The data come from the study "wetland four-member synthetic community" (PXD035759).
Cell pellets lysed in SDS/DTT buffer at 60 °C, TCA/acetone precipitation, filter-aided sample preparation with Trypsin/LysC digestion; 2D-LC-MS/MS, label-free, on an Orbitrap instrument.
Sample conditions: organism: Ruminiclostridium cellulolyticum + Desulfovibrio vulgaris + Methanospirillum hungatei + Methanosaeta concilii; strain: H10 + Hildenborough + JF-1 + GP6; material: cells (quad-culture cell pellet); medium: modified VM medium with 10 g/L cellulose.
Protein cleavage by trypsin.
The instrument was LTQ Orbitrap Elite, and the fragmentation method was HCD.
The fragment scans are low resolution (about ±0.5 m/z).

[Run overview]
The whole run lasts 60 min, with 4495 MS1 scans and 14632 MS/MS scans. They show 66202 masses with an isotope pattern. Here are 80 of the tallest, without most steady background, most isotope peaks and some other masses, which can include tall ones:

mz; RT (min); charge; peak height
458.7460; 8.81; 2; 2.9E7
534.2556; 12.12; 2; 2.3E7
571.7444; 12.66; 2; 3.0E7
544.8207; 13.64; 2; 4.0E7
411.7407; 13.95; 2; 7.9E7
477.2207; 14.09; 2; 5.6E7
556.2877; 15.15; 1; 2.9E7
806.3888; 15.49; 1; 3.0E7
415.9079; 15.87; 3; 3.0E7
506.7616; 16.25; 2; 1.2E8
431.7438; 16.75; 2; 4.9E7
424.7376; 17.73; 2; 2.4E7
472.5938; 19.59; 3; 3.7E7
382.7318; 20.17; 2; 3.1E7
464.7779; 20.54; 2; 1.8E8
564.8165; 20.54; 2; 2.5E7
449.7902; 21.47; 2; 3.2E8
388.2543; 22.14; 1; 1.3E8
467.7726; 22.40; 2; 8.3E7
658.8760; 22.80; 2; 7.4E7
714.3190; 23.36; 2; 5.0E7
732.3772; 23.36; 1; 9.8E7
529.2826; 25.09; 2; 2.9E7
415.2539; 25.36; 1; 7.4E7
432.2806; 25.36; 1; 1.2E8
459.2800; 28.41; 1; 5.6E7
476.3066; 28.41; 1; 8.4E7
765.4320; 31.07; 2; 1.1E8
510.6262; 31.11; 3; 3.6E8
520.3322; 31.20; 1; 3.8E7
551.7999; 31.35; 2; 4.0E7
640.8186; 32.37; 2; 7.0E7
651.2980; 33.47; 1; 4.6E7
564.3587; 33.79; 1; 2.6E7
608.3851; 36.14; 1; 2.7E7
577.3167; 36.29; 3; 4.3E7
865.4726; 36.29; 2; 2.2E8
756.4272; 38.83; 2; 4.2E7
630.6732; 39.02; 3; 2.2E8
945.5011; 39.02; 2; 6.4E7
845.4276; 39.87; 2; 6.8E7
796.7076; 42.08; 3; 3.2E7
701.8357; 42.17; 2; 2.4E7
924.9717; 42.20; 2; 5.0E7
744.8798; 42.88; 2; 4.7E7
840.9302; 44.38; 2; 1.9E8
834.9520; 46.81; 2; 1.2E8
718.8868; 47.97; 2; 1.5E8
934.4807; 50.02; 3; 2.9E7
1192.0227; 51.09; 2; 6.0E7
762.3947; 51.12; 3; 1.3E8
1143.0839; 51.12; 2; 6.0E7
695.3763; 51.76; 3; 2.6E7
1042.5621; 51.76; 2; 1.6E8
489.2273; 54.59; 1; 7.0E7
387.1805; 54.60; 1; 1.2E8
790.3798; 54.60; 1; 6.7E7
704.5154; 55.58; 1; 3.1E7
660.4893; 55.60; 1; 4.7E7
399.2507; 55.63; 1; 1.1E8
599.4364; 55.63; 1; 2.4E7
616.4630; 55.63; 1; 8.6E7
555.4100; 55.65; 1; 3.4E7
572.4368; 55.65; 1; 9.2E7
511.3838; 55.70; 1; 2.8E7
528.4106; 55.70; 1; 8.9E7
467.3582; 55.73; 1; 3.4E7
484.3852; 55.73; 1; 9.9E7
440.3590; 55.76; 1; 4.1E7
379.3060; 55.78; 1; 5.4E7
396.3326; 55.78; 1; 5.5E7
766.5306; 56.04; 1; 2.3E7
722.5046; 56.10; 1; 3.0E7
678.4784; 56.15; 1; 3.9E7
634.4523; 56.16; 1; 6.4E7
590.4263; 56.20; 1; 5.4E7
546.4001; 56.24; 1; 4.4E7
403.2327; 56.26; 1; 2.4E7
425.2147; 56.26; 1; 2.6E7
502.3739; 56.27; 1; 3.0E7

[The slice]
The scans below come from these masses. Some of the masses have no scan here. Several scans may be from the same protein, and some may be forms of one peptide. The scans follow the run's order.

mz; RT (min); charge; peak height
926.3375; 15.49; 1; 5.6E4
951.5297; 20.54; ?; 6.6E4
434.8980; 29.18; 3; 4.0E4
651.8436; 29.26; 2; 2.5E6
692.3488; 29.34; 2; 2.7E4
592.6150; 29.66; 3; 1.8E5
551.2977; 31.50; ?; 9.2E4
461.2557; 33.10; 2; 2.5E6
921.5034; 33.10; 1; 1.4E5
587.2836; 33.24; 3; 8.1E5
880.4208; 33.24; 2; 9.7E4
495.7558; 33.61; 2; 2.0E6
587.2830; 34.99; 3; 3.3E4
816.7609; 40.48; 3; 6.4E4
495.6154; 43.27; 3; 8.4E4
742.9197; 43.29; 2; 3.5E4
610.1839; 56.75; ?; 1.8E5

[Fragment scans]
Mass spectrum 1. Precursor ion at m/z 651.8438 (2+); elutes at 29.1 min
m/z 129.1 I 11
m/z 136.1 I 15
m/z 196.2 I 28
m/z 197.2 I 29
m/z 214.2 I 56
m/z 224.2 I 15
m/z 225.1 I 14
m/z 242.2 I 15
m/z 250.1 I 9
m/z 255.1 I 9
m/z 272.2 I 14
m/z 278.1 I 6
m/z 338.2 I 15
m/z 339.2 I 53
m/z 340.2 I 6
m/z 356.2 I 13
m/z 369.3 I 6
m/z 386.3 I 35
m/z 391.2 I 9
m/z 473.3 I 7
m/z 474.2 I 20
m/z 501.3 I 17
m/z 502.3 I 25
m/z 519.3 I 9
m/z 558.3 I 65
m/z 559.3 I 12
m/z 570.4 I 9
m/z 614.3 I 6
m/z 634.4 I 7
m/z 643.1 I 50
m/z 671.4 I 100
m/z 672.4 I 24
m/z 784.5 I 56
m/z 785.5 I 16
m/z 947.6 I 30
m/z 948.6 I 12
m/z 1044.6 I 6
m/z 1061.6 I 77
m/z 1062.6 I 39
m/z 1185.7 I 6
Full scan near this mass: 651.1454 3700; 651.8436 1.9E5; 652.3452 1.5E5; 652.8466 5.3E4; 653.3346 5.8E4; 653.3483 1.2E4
Proposed peptides:
1) QINYILGDNPR, 0.99
Annotated peaks: 272.2 (y2) | 386.3 (y3) | 558.3 (y5) | 671.4 (y6) | 784.5 (y7) | 947.6 (y8) | 474.2 (y8++) | 1061.6 (y9) | 242.2 (b2) | 356.2 (b3) | 519.3 (b4) | 255.1 (y2-NH3) | 369.3 (y3-NH3) | 1044.6 (y9-NH3) | 224.2 (b2-H2O) | 338.2 (b3-H2O) | 339.2 (b3-NH3) | 502.3 (b4-NH3) | 614.3 (b5-H2O) | 214.2 (a2) | 501.3 (y4 or b4-H2O) | 643.1 (prec-H2O++) | 136.1 (immonium Y) | 559.3 (y5 13C) | 672.4 (y6 13C) | 948.6 (y8 13C) | 1062.6 (y9 13C)

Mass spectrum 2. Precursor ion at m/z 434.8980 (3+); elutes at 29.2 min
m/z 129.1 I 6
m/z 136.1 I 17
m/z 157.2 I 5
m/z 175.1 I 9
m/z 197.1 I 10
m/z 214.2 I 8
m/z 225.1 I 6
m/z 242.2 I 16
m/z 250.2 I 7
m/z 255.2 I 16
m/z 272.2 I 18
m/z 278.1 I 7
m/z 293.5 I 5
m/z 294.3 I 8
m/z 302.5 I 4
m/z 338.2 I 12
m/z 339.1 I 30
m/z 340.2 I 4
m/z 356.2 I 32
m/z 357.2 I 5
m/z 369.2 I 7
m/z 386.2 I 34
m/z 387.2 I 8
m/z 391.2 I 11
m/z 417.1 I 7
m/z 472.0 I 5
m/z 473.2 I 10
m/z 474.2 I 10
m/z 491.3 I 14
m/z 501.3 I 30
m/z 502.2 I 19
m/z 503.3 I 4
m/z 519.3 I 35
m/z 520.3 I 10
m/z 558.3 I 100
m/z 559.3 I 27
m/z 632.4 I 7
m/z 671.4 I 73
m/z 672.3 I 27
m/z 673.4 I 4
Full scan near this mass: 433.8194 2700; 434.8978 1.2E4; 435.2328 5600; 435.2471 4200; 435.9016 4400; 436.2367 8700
The same neutral mass as scan 1, in a different charge state and at about the same time. The peaks in common include scan 1's b2, b3, b4, y2, y3, y5, y6 and y8++.
Proposed peptides:
1) QINYILGDNPR, 0.99
Annotated peaks: 175.1 (y1) | 272.2 (y2) | 386.2 (y3) | 501.3 (y4) | 558.3 (y5) | 671.4 (y6) | 474.2 (y8++) | 242.2 (b2) | 356.2 (b3) | 519.3 (b4) | 632.4 (b5) | 157.2 (y1-H2O) | 255.2 (y2-NH3) | 369.2 (y3-NH3) | 225.1 (b2-NH3) | 338.2 (b3-H2O) | 339.1 (b3-NH3) | 214.2 (a2) | 491.3 (a4) | 136.1 (immonium Y) | 357.2 (b3 13C) | 387.2 (y3 13C) | 520.3 (b4 13C) | 559.3 (y5 13C) | 672.3 (y6 13C)

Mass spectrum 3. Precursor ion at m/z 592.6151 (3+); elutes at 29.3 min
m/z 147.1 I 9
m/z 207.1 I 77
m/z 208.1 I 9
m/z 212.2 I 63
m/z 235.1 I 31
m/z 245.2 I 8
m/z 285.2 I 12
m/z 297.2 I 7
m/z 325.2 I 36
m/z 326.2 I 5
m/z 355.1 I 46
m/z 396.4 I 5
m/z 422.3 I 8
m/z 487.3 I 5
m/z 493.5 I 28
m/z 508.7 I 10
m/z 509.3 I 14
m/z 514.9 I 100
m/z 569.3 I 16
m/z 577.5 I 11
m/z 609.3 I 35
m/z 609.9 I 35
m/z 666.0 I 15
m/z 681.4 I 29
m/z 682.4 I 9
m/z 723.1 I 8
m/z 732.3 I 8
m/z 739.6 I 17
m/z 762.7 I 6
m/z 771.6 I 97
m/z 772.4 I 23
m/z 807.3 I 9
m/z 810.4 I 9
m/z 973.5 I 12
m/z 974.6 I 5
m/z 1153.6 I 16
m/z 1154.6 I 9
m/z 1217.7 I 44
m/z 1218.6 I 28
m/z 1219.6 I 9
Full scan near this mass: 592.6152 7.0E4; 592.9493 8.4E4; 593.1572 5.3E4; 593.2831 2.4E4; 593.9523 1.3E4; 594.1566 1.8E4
Proposed peptides:
1) YAPNIPM[+15.9949]YEGDSFKK, 0.99
Annotated peaks: 147.1 (y1) | 422.3 (y3) | 509.3 (y4) | 681.4 (y6) | 810.4 (y7) | 973.5 (y8) | 487.3 (y8++) | 325.2 (y8+++) | 1217.7 (y10) | 609.3 (y10++) | 666.0 (y11++) | 723.1 (y12++) | 771.6 (y13++) | 514.9 (y13+++) | 807.3 (y14++) | 235.1 (b2) | 762.7 (y13-H2O++) | 207.1 (a2) | 682.4 (y6 13C) | 974.6 (y8 13C) | 1218.6 (y10 13C)

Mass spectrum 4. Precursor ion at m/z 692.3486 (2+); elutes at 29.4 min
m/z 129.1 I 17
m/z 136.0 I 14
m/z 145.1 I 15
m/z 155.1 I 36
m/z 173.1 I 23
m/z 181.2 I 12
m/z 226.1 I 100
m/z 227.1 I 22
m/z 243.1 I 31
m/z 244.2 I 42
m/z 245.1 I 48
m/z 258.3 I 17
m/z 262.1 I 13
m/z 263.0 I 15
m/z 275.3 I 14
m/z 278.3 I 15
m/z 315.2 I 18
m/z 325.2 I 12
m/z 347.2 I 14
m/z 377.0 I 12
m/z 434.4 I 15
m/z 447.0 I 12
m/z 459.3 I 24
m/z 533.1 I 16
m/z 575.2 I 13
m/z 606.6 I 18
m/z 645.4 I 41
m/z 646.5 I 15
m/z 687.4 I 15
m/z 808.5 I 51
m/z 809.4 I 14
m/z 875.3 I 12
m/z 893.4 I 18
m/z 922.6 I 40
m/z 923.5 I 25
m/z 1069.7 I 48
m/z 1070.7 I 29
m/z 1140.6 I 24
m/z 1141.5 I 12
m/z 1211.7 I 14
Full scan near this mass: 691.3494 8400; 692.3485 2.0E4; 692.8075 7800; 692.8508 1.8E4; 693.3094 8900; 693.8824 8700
Proposed peptides:
1) ATAAFNYGEALQK, 0.99
Annotated peaks: 275.3 (y2) | 459.3 (y4) | 645.4 (y6) | 808.5 (y7) | 922.6 (y8) | 1069.7 (y9) | 1140.6 (y10) | 1211.7 (y11) | 606.6 (y11++) | 173.1 (b2) | 244.2 (b3) | 315.2 (b4) | 129.1 (y1-H2O) | 258.3 (y2-NH3) | 155.1 (b2-H2O) | 226.1 (b3-H2O) | 145.1 (a2) | 434.4 (a5) | 136.0 (immonium Y) | 646.5 (y6 13C) | 809.4 (y7 13C) | 923.5 (y8 13C) | 1070.7 (y9 13C) | 1141.5 (y10 13C)

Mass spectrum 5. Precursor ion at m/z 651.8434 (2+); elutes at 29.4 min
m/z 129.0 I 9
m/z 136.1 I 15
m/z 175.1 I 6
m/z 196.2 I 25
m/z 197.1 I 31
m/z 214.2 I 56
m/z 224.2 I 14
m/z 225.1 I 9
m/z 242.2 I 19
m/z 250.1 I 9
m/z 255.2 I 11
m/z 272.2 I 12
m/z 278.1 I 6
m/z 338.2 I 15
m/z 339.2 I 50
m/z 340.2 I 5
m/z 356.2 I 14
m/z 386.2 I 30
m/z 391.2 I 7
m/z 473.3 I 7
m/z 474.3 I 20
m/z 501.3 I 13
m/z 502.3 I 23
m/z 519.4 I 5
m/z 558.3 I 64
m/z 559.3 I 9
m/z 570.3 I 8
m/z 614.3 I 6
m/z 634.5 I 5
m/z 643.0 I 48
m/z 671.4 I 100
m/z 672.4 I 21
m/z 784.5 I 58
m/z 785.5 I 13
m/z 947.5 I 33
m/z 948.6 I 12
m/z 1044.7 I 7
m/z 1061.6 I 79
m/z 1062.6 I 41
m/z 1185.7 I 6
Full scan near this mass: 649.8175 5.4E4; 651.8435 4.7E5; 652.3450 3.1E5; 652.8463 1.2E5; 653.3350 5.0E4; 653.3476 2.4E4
Same neutral mass as scan 2, at another charge and at about the same time. The peaks in common include scan 2's b3, b4, y1, y2, y3, y5, y6 and y8++.
Proposed peptides:
1) QINYILGDNPR, 0.99
Annotated peaks: 175.1 (y1) | 272.2 (y2) | 386.2 (y3) | 558.3 (y5) | 671.4 (y6) | 784.5 (y7) | 947.5 (y8) | 474.3 (y8++) | 1061.6 (y9) | 242.2 (b2) | 356.2 (b3) | 519.4 (b4) | 255.2 (y2-NH3) | 1044.7 (y9-NH3) | 224.2 (b2-H2O) | 338.2 (b3-H2O) | 339.2 (b3-NH3) | 502.3 (b4-NH3) | 614.3 (b5-H2O) | 214.2 (a2) | 501.3 (y4 or b4-H2O) | 643.0 (prec-H2O++) | 136.1 (immonium Y) | 559.3 (y5 13C) | 672.4 (y6 13C) | 785.5 (y7 13C) | 948.6 (y8 13C) | 1062.6 (y9 13C)

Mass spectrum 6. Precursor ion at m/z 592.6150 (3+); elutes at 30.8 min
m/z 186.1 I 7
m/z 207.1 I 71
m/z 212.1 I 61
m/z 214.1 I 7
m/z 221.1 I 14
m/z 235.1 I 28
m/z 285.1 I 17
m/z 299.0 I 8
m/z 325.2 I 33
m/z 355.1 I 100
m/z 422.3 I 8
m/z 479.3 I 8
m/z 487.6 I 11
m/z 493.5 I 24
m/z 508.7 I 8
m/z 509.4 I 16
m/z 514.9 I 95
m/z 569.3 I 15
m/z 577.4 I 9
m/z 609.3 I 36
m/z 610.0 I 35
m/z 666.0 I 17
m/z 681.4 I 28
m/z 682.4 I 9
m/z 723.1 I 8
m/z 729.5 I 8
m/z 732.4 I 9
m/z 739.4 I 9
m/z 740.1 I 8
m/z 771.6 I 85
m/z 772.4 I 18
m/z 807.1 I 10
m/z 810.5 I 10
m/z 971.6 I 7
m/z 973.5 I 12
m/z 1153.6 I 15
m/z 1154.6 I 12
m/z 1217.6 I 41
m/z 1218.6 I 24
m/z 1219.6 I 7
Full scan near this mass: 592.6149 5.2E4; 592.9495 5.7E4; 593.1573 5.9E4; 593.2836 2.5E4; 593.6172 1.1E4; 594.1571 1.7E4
The same precursor as scan 3. The peaks in common include that scan's y8+++, y10, y10++, y11++, y12++, y13++, y13+++ and y14++.
Proposed peptides:
1) YAPNIPM[+15.9949]YEGDSFKK, 0.99
Annotated peaks: 422.3 (y3) | 212.1 (y3++) | 509.4 (y4) | 681.4 (y6) | 810.5 (y7) | 973.5 (y8) | 487.6 (y8++) | 325.2 (y8+++) | 1217.6 (y10) | 609.3 (y10++) | 666.0 (y11++) | 723.1 (y12++) | 771.6 (y13++) | 514.9 (y13+++) | 807.1 (y14++) | 235.1 (b2) | 207.1 (a2) | 682.4 (y6 13C) | 1218.6 (y10 13C)

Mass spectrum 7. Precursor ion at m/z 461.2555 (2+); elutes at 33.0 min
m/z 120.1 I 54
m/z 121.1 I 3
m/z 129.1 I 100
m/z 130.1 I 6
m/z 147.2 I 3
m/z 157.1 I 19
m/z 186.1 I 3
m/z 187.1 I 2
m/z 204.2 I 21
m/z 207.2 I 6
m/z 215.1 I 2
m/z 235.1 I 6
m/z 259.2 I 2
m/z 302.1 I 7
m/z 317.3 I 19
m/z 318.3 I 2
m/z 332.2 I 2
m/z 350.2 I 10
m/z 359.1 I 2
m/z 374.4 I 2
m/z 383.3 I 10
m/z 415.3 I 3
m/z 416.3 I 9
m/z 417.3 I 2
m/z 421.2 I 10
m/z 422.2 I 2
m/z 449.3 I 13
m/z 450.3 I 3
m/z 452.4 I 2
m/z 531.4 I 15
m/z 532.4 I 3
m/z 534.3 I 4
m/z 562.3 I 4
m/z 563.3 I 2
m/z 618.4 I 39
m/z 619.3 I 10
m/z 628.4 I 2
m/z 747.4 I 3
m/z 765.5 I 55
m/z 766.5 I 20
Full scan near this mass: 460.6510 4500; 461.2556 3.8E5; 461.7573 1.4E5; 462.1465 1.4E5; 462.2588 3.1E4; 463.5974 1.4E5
Proposed peptides:
1) GVFSDVIGK, 0.99
Annotated peaks: 147.2 (y1) | 204.2 (y2) | 317.3 (y3) | 416.3 (y4) | 531.4 (y5) | 618.4 (y6) | 765.5 (y7) | 383.3 (y7++) | 157.1 (b2) | 186.1 (y2-H2O) | 129.1 (a2) | 452.4 (prec-H2O++) | 120.1 (immonium F) | 417.3 (y4 13C) | 532.4 (y5 13C) | 619.3 (y6 13C) | 766.5 (y7 13C)

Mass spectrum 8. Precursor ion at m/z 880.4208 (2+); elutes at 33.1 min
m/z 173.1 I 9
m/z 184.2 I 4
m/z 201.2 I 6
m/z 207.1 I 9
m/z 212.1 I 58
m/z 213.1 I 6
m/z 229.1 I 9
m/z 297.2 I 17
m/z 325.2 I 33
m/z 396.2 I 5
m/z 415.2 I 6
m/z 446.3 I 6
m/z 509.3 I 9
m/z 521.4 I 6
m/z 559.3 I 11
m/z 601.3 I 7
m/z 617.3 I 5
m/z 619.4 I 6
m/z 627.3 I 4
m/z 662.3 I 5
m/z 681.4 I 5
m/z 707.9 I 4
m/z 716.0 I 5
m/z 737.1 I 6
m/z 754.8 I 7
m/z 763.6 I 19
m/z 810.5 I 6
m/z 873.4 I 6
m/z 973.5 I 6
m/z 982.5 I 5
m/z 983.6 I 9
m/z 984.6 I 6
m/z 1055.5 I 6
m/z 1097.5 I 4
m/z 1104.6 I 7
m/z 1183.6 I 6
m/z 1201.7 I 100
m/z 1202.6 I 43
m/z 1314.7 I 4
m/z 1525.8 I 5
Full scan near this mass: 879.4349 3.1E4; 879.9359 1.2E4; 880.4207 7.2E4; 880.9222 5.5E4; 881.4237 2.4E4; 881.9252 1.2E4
Relative to scan 6, this peptide measures about 16.00 Da lighter. The peaks in common include that scan's y4, y6, y7 and y8. Shifted by that mass, divided by the ion's charge: scan 6's y10 to 1201.7, y10++ to 601.3, y13++ to 763.6.
Proposed peptides:
1) YAPNIPMYEGDSFKK, 0.99
Annotated peaks: 509.3 (y4) | 681.4 (y6) | 810.5 (y7) | 973.5 (y8) | 1104.6 (y9) | 1201.7 (y10) | 601.3 (y10++) | 1314.7 (y11) | 1525.8 (y13) | 763.6 (y13++) | 446.3 (b4) | 559.3 (b5) | 1183.6 (y10-H2O) | 207.1 (a2) | 1202.6 (y10 13C)

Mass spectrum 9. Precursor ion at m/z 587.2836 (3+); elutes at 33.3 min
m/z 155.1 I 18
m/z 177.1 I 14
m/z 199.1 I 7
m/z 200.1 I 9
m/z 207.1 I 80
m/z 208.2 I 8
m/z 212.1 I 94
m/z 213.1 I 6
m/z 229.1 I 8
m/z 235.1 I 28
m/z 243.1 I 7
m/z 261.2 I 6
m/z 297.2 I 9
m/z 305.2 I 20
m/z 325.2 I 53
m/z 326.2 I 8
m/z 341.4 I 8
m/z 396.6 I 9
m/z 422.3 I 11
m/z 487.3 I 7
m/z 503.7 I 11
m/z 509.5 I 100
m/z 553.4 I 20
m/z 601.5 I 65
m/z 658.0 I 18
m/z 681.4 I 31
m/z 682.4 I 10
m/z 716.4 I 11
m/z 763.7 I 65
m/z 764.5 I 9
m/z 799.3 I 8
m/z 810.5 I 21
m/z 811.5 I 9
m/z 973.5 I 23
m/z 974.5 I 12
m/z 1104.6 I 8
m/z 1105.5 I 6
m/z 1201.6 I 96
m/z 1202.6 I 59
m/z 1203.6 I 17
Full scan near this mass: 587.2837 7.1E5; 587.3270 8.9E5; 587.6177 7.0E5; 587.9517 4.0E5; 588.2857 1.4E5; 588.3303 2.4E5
Same neutral mass as scan 8, at another charge and at about the same time. The peaks in common include scan 8's y6, y7, y8, y9, y10, y10++ and y13++.
Proposed peptides:
1) YAPNIPMYEGDSFKK, 0.99
Annotated peaks: 422.3 (y3) | 212.1 (y3++) | 681.4 (y6) | 341.4 (y6++) | 810.5 (y7) | 973.5 (y8) | 487.3 (y8++) | 325.2 (y8+++) | 1104.6 (y9) | 1201.6 (y10) | 601.5 (y10++) | 658.0 (y11++) | 763.7 (y13++) | 799.3 (y14++) | 235.1 (b2) | 207.1 (a2) | 509.5 (y13+++ or y4) | 682.4 (y6 13C) | 811.5 (y7 13C) | 974.5 (y8 13C) | 1105.5 (y9 13C) | 1202.6 (y10 13C)

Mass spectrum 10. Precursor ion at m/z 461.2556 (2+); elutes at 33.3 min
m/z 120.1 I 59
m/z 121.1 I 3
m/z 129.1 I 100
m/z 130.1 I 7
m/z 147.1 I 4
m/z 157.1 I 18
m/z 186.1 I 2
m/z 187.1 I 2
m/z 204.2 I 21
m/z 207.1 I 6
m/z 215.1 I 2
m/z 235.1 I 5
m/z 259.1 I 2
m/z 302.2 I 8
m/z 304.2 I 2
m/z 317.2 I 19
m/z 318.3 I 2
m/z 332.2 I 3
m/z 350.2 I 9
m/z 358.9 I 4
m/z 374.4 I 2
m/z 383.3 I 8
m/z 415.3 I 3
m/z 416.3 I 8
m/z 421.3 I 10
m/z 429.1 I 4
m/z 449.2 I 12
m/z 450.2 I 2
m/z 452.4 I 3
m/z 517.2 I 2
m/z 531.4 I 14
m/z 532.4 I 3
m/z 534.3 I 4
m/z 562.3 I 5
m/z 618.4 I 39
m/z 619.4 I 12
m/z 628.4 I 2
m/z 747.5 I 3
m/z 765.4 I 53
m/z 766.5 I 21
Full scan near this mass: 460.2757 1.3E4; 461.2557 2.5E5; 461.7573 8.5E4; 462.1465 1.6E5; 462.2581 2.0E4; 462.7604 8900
The same precursor as scan 7 and at about the same time. Recurring here: that scan's y1, y2, y3, y4, y5, y6, y7 and y7++.
Proposed peptides:
1) GVFSDVIGK, 0.99
Annotated peaks: 147.1 (y1) | 204.2 (y2) | 317.2 (y3) | 416.3 (y4) | 531.4 (y5) | 618.4 (y6) | 765.4 (y7) | 383.3 (y7++) | 157.1 (b2) | 304.2 (b3) | 186.1 (y2-H2O) | 129.1 (a2) | 452.4 (prec-H2O++) | 120.1 (immonium F) | 532.4 (y5 13C) | 619.4 (y6 13C) | 766.5 (y7 13C)

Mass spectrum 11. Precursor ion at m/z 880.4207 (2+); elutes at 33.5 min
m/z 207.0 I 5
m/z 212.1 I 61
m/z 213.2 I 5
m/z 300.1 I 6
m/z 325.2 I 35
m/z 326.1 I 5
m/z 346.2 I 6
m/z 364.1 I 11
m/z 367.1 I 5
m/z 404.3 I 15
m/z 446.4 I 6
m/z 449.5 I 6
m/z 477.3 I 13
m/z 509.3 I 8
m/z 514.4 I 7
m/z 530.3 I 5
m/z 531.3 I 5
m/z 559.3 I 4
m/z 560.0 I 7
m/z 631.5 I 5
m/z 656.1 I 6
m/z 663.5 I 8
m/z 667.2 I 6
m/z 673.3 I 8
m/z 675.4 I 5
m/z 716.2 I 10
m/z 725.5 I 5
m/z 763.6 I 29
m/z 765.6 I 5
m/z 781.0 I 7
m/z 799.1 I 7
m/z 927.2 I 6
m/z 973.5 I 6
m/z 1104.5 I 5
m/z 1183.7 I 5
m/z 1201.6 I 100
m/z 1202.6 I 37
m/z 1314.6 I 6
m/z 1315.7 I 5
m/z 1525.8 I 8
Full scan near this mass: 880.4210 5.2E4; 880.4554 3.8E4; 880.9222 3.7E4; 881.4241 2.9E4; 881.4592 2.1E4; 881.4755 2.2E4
Same precursor as scan 8 and at about the same time. The peaks in common include scan 8's b5, y4, y8, y9, y10, y11, y13 and y13++.
Proposed peptides:
1) YAPNIPMYEGDSFKK, 0.99
Annotated peaks: 509.3 (y4) | 973.5 (y8) | 1104.5 (y9) | 1201.6 (y10) | 1314.6 (y11) | 1525.8 (y13) | 763.6 (y13++) | 446.4 (b4) | 559.3 (b5) | 404.3 (y3-H2O) | 663.5 (y6-H2O) | 1183.7 (y10-H2O) | 207.0 (a2) | 1202.6 (y10 13C) | 1315.7 (y11 13C)

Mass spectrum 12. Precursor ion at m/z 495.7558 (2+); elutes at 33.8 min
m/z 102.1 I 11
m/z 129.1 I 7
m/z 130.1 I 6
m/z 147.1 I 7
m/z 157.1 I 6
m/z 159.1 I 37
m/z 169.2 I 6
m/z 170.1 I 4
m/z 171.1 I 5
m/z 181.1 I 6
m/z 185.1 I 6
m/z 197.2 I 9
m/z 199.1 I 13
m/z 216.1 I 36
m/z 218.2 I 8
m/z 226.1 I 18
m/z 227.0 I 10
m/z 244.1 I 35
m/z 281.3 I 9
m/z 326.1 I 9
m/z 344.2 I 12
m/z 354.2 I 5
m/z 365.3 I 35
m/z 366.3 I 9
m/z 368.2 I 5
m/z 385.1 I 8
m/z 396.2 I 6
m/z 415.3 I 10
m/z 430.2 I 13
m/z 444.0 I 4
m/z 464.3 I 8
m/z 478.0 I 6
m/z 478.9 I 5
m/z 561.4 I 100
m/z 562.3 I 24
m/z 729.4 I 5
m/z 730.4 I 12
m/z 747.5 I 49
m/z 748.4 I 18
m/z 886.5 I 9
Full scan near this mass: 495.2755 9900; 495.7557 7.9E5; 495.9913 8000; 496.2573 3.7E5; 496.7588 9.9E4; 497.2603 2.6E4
Proposed peptides:
1) NEWPVFAK, 0.99
Annotated peaks: 147.1 (y1) | 218.2 (y2) | 365.3 (y3) | 464.3 (y4) | 561.4 (y5) | 281.3 (y5++) | 747.5 (y6) | 244.1 (b2) | 430.2 (b3) | 129.1 (y1-H2O) | 729.4 (y6-H2O) | 730.4 (y6-NH3) | 226.1 (b2-H2O) | 216.1 (a2) | 159.1 (immonium W) | 366.3 (y3 13C) | 562.3 (y5 13C) | 748.4 (y6 13C)

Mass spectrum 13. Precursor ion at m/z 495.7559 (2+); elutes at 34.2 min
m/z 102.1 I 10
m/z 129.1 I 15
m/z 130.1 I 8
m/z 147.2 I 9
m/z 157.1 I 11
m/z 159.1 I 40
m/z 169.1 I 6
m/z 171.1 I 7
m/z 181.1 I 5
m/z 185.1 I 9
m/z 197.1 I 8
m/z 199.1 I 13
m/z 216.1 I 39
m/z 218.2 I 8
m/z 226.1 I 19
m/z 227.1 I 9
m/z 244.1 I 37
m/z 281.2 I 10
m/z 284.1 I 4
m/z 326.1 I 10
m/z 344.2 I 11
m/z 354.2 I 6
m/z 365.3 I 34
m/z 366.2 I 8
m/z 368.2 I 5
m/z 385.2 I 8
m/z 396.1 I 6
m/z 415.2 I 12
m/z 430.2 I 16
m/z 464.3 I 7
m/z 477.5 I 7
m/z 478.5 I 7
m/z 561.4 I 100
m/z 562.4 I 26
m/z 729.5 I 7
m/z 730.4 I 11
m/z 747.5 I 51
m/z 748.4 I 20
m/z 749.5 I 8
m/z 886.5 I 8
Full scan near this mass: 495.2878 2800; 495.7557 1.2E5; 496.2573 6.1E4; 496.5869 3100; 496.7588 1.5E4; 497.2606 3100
Same precursor as scan 12 and at about the same time. Recurring here: scan 12's b3, y1, y2, y3, y4, y5, y5++ and y6.
Proposed peptides:
1) NEWPVFAK, 0.99
Annotated peaks: 147.2 (y1) | 218.2 (y2) | 365.3 (y3) | 464.3 (y4) | 561.4 (y5) | 281.2 (y5++) | 747.5 (y6) | 244.1 (b2) | 430.2 (b3) | 129.1 (y1-H2O) | 729.5 (y6-H2O) | 730.4 (y6-NH3) | 226.1 (b2-H2O) | 216.1 (a2) | 159.1 (immonium W) | 366.2 (y3 13C) | 562.4 (y5 13C) | 748.4 (y6 13C)

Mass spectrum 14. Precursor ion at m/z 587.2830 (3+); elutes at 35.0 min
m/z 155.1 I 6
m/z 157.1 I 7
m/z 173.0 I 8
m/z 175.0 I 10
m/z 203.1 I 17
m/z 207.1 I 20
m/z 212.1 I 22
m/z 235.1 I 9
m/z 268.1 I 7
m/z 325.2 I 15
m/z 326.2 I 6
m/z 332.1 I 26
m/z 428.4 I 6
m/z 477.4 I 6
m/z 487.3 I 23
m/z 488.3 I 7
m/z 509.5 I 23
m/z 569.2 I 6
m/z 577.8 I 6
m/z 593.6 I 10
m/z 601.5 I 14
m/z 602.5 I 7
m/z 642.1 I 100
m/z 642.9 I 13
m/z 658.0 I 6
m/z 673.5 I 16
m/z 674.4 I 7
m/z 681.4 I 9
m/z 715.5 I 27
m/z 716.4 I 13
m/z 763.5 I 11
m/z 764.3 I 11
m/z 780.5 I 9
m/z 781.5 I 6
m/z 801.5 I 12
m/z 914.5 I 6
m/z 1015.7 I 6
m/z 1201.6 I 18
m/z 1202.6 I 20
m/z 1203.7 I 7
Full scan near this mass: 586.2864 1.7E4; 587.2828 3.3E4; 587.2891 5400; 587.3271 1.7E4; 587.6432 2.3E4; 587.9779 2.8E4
The same neutral mass as scan 8, in a different charge state, but 2 min later. Recurring here: that scan's y6, y10, y10++ and y13++.
Proposed peptides:
1) YAPNIPMYEGDSFKK, 0.99
Annotated peaks: 681.4 (y6) | 487.3 (y8++) | 325.2 (y8+++) | 1201.6 (y10) | 601.5 (y10++) | 658.0 (y11++) | 763.5 (y13++) | 235.1 (b2) | 332.1 (b3) | 207.1 (a2) | 509.5 (y13+++ or y4)

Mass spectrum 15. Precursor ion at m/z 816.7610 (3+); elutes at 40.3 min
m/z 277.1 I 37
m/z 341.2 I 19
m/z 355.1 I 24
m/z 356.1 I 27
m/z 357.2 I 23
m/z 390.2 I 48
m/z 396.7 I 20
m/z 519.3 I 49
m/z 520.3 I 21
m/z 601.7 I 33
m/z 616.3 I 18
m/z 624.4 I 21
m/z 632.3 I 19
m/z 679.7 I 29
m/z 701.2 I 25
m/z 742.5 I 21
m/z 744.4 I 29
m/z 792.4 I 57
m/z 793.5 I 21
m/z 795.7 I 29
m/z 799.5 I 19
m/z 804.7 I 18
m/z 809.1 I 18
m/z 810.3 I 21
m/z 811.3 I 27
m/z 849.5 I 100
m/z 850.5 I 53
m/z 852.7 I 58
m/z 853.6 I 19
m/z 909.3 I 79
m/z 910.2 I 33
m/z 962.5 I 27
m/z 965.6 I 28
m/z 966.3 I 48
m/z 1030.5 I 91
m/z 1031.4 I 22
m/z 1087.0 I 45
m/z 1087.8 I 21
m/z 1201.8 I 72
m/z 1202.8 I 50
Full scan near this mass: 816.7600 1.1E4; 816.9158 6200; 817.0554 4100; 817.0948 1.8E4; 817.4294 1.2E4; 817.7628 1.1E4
Proposed peptides:
1) M[+15.9949]ELEIISTDKAPAAIGPYSQAVK, 0.99
Annotated peaks: 792.4 (y7) | 396.7 (y7++) | 849.5 (y8) | 962.5 (y9) | 1201.8 (y12) | 601.7 (y12++) | 701.2 (y14++) | 809.1 (y16++) | 852.7 (y17++) | 909.3 (y18++) | 965.6 (y19++) | 1087.0 (y21++) | 277.1 (b2) | 390.2 (b3) | 519.3 (b4) | 632.3 (b5) | 624.4 (b11++) | 1030.5 (b9-H2O or y20++) | 520.3 (b4 13C) | 793.5 (y7 13C) | 850.5 (y8 13C) | 1202.8 (y12 13C)

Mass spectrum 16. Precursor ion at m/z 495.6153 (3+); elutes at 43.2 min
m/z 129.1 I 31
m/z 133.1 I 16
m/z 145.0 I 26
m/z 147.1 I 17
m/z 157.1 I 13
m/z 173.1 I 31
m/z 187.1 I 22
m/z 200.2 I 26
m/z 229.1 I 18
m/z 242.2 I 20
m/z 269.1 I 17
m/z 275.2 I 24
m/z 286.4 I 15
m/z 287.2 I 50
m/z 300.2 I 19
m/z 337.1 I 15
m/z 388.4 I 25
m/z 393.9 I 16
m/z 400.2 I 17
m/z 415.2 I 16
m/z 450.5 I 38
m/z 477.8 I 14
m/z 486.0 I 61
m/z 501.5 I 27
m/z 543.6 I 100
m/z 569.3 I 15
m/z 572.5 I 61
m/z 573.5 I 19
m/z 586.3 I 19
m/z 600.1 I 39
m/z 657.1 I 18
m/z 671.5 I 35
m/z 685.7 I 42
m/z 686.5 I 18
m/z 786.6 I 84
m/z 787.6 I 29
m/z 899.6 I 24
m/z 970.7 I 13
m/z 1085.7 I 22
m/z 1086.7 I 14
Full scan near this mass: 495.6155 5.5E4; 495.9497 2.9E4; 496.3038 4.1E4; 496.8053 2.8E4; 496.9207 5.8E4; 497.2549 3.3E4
Proposed peptides:
1) DGNIDALDVALLKK, 0.99
Annotated peaks: 147.1 (y1) | 275.2 (y2) | 388.4 (y3) | 501.5 (y4) | 572.5 (y5) | 671.5 (y6) | 786.6 (y7) | 393.9 (y7++) | 899.6 (y8) | 450.5 (y8++) | 970.7 (y9) | 486.0 (y9++) | 1085.7 (y10) | 543.6 (y10++) | 600.1 (y11++) | 657.1 (y12++) | 685.7 (y13++) | 173.1 (b2) | 287.2 (b3) | 400.2 (b4) | 586.3 (b6) | 129.1 (y1-H2O) | 269.1 (b3-H2O) | 569.3 (b6-NH3) | 145.0 (a2) | 573.5 (y5 13C) | 787.6 (y7 13C) | 1086.7 (y10 13C)

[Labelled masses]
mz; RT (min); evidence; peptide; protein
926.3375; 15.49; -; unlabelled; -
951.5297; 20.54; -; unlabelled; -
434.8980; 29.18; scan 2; QINYILGDNPR; Glucanase (B8I7V6)
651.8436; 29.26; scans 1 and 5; QINYILGDNPR; Glucanase (B8I7V6)
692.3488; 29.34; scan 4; ATAAFNYGEALQK; Glucanase (B8I7V6)
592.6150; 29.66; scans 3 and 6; YAPNIPM[+15.9949]YEGDSFKK; Glucanase (B8I7V6)
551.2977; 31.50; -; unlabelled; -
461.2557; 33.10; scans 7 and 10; GVFSDVIGK; Glucanase (B8I7V6)
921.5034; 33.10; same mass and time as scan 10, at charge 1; GVFSDVIGK; Glucanase (B8I7V6)
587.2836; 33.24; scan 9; YAPNIPMYEGDSFKK; Glucanase (B8I7V6)
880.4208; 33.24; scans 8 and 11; YAPNIPMYEGDSFKK; Glucanase (B8I7V6)
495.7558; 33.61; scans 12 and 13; NEWPVFAK; Glucanase (B8I7V6)
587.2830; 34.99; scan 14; YAPNIPMYEGDSFKK; Glucanase (B8I7V6)
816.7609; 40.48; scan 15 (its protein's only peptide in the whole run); M[+15.9949]ELEIISTDKAPAAIGPYSQAVK; Endoribonuclease L-PSP (B8I6S9) (rests on one peptide)
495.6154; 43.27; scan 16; DGNIDALDVALLKK; Glucanase (B8I7V6)
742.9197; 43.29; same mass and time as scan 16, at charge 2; DGNIDALDVALLKK; Glucanase (B8I7V6)
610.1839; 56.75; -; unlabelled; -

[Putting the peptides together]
- Scans 1, 2, 3, 4, 5, 6, 7, 8, 9, 10, 11, 12, 13, 14 and 16: 6 peptides of Glucanase (Ccel_0734, B8I7V6). These scans cover residues 32-44, 231-239, 403-413, 518-525, 650-664 and 687-700 of its 737 residues.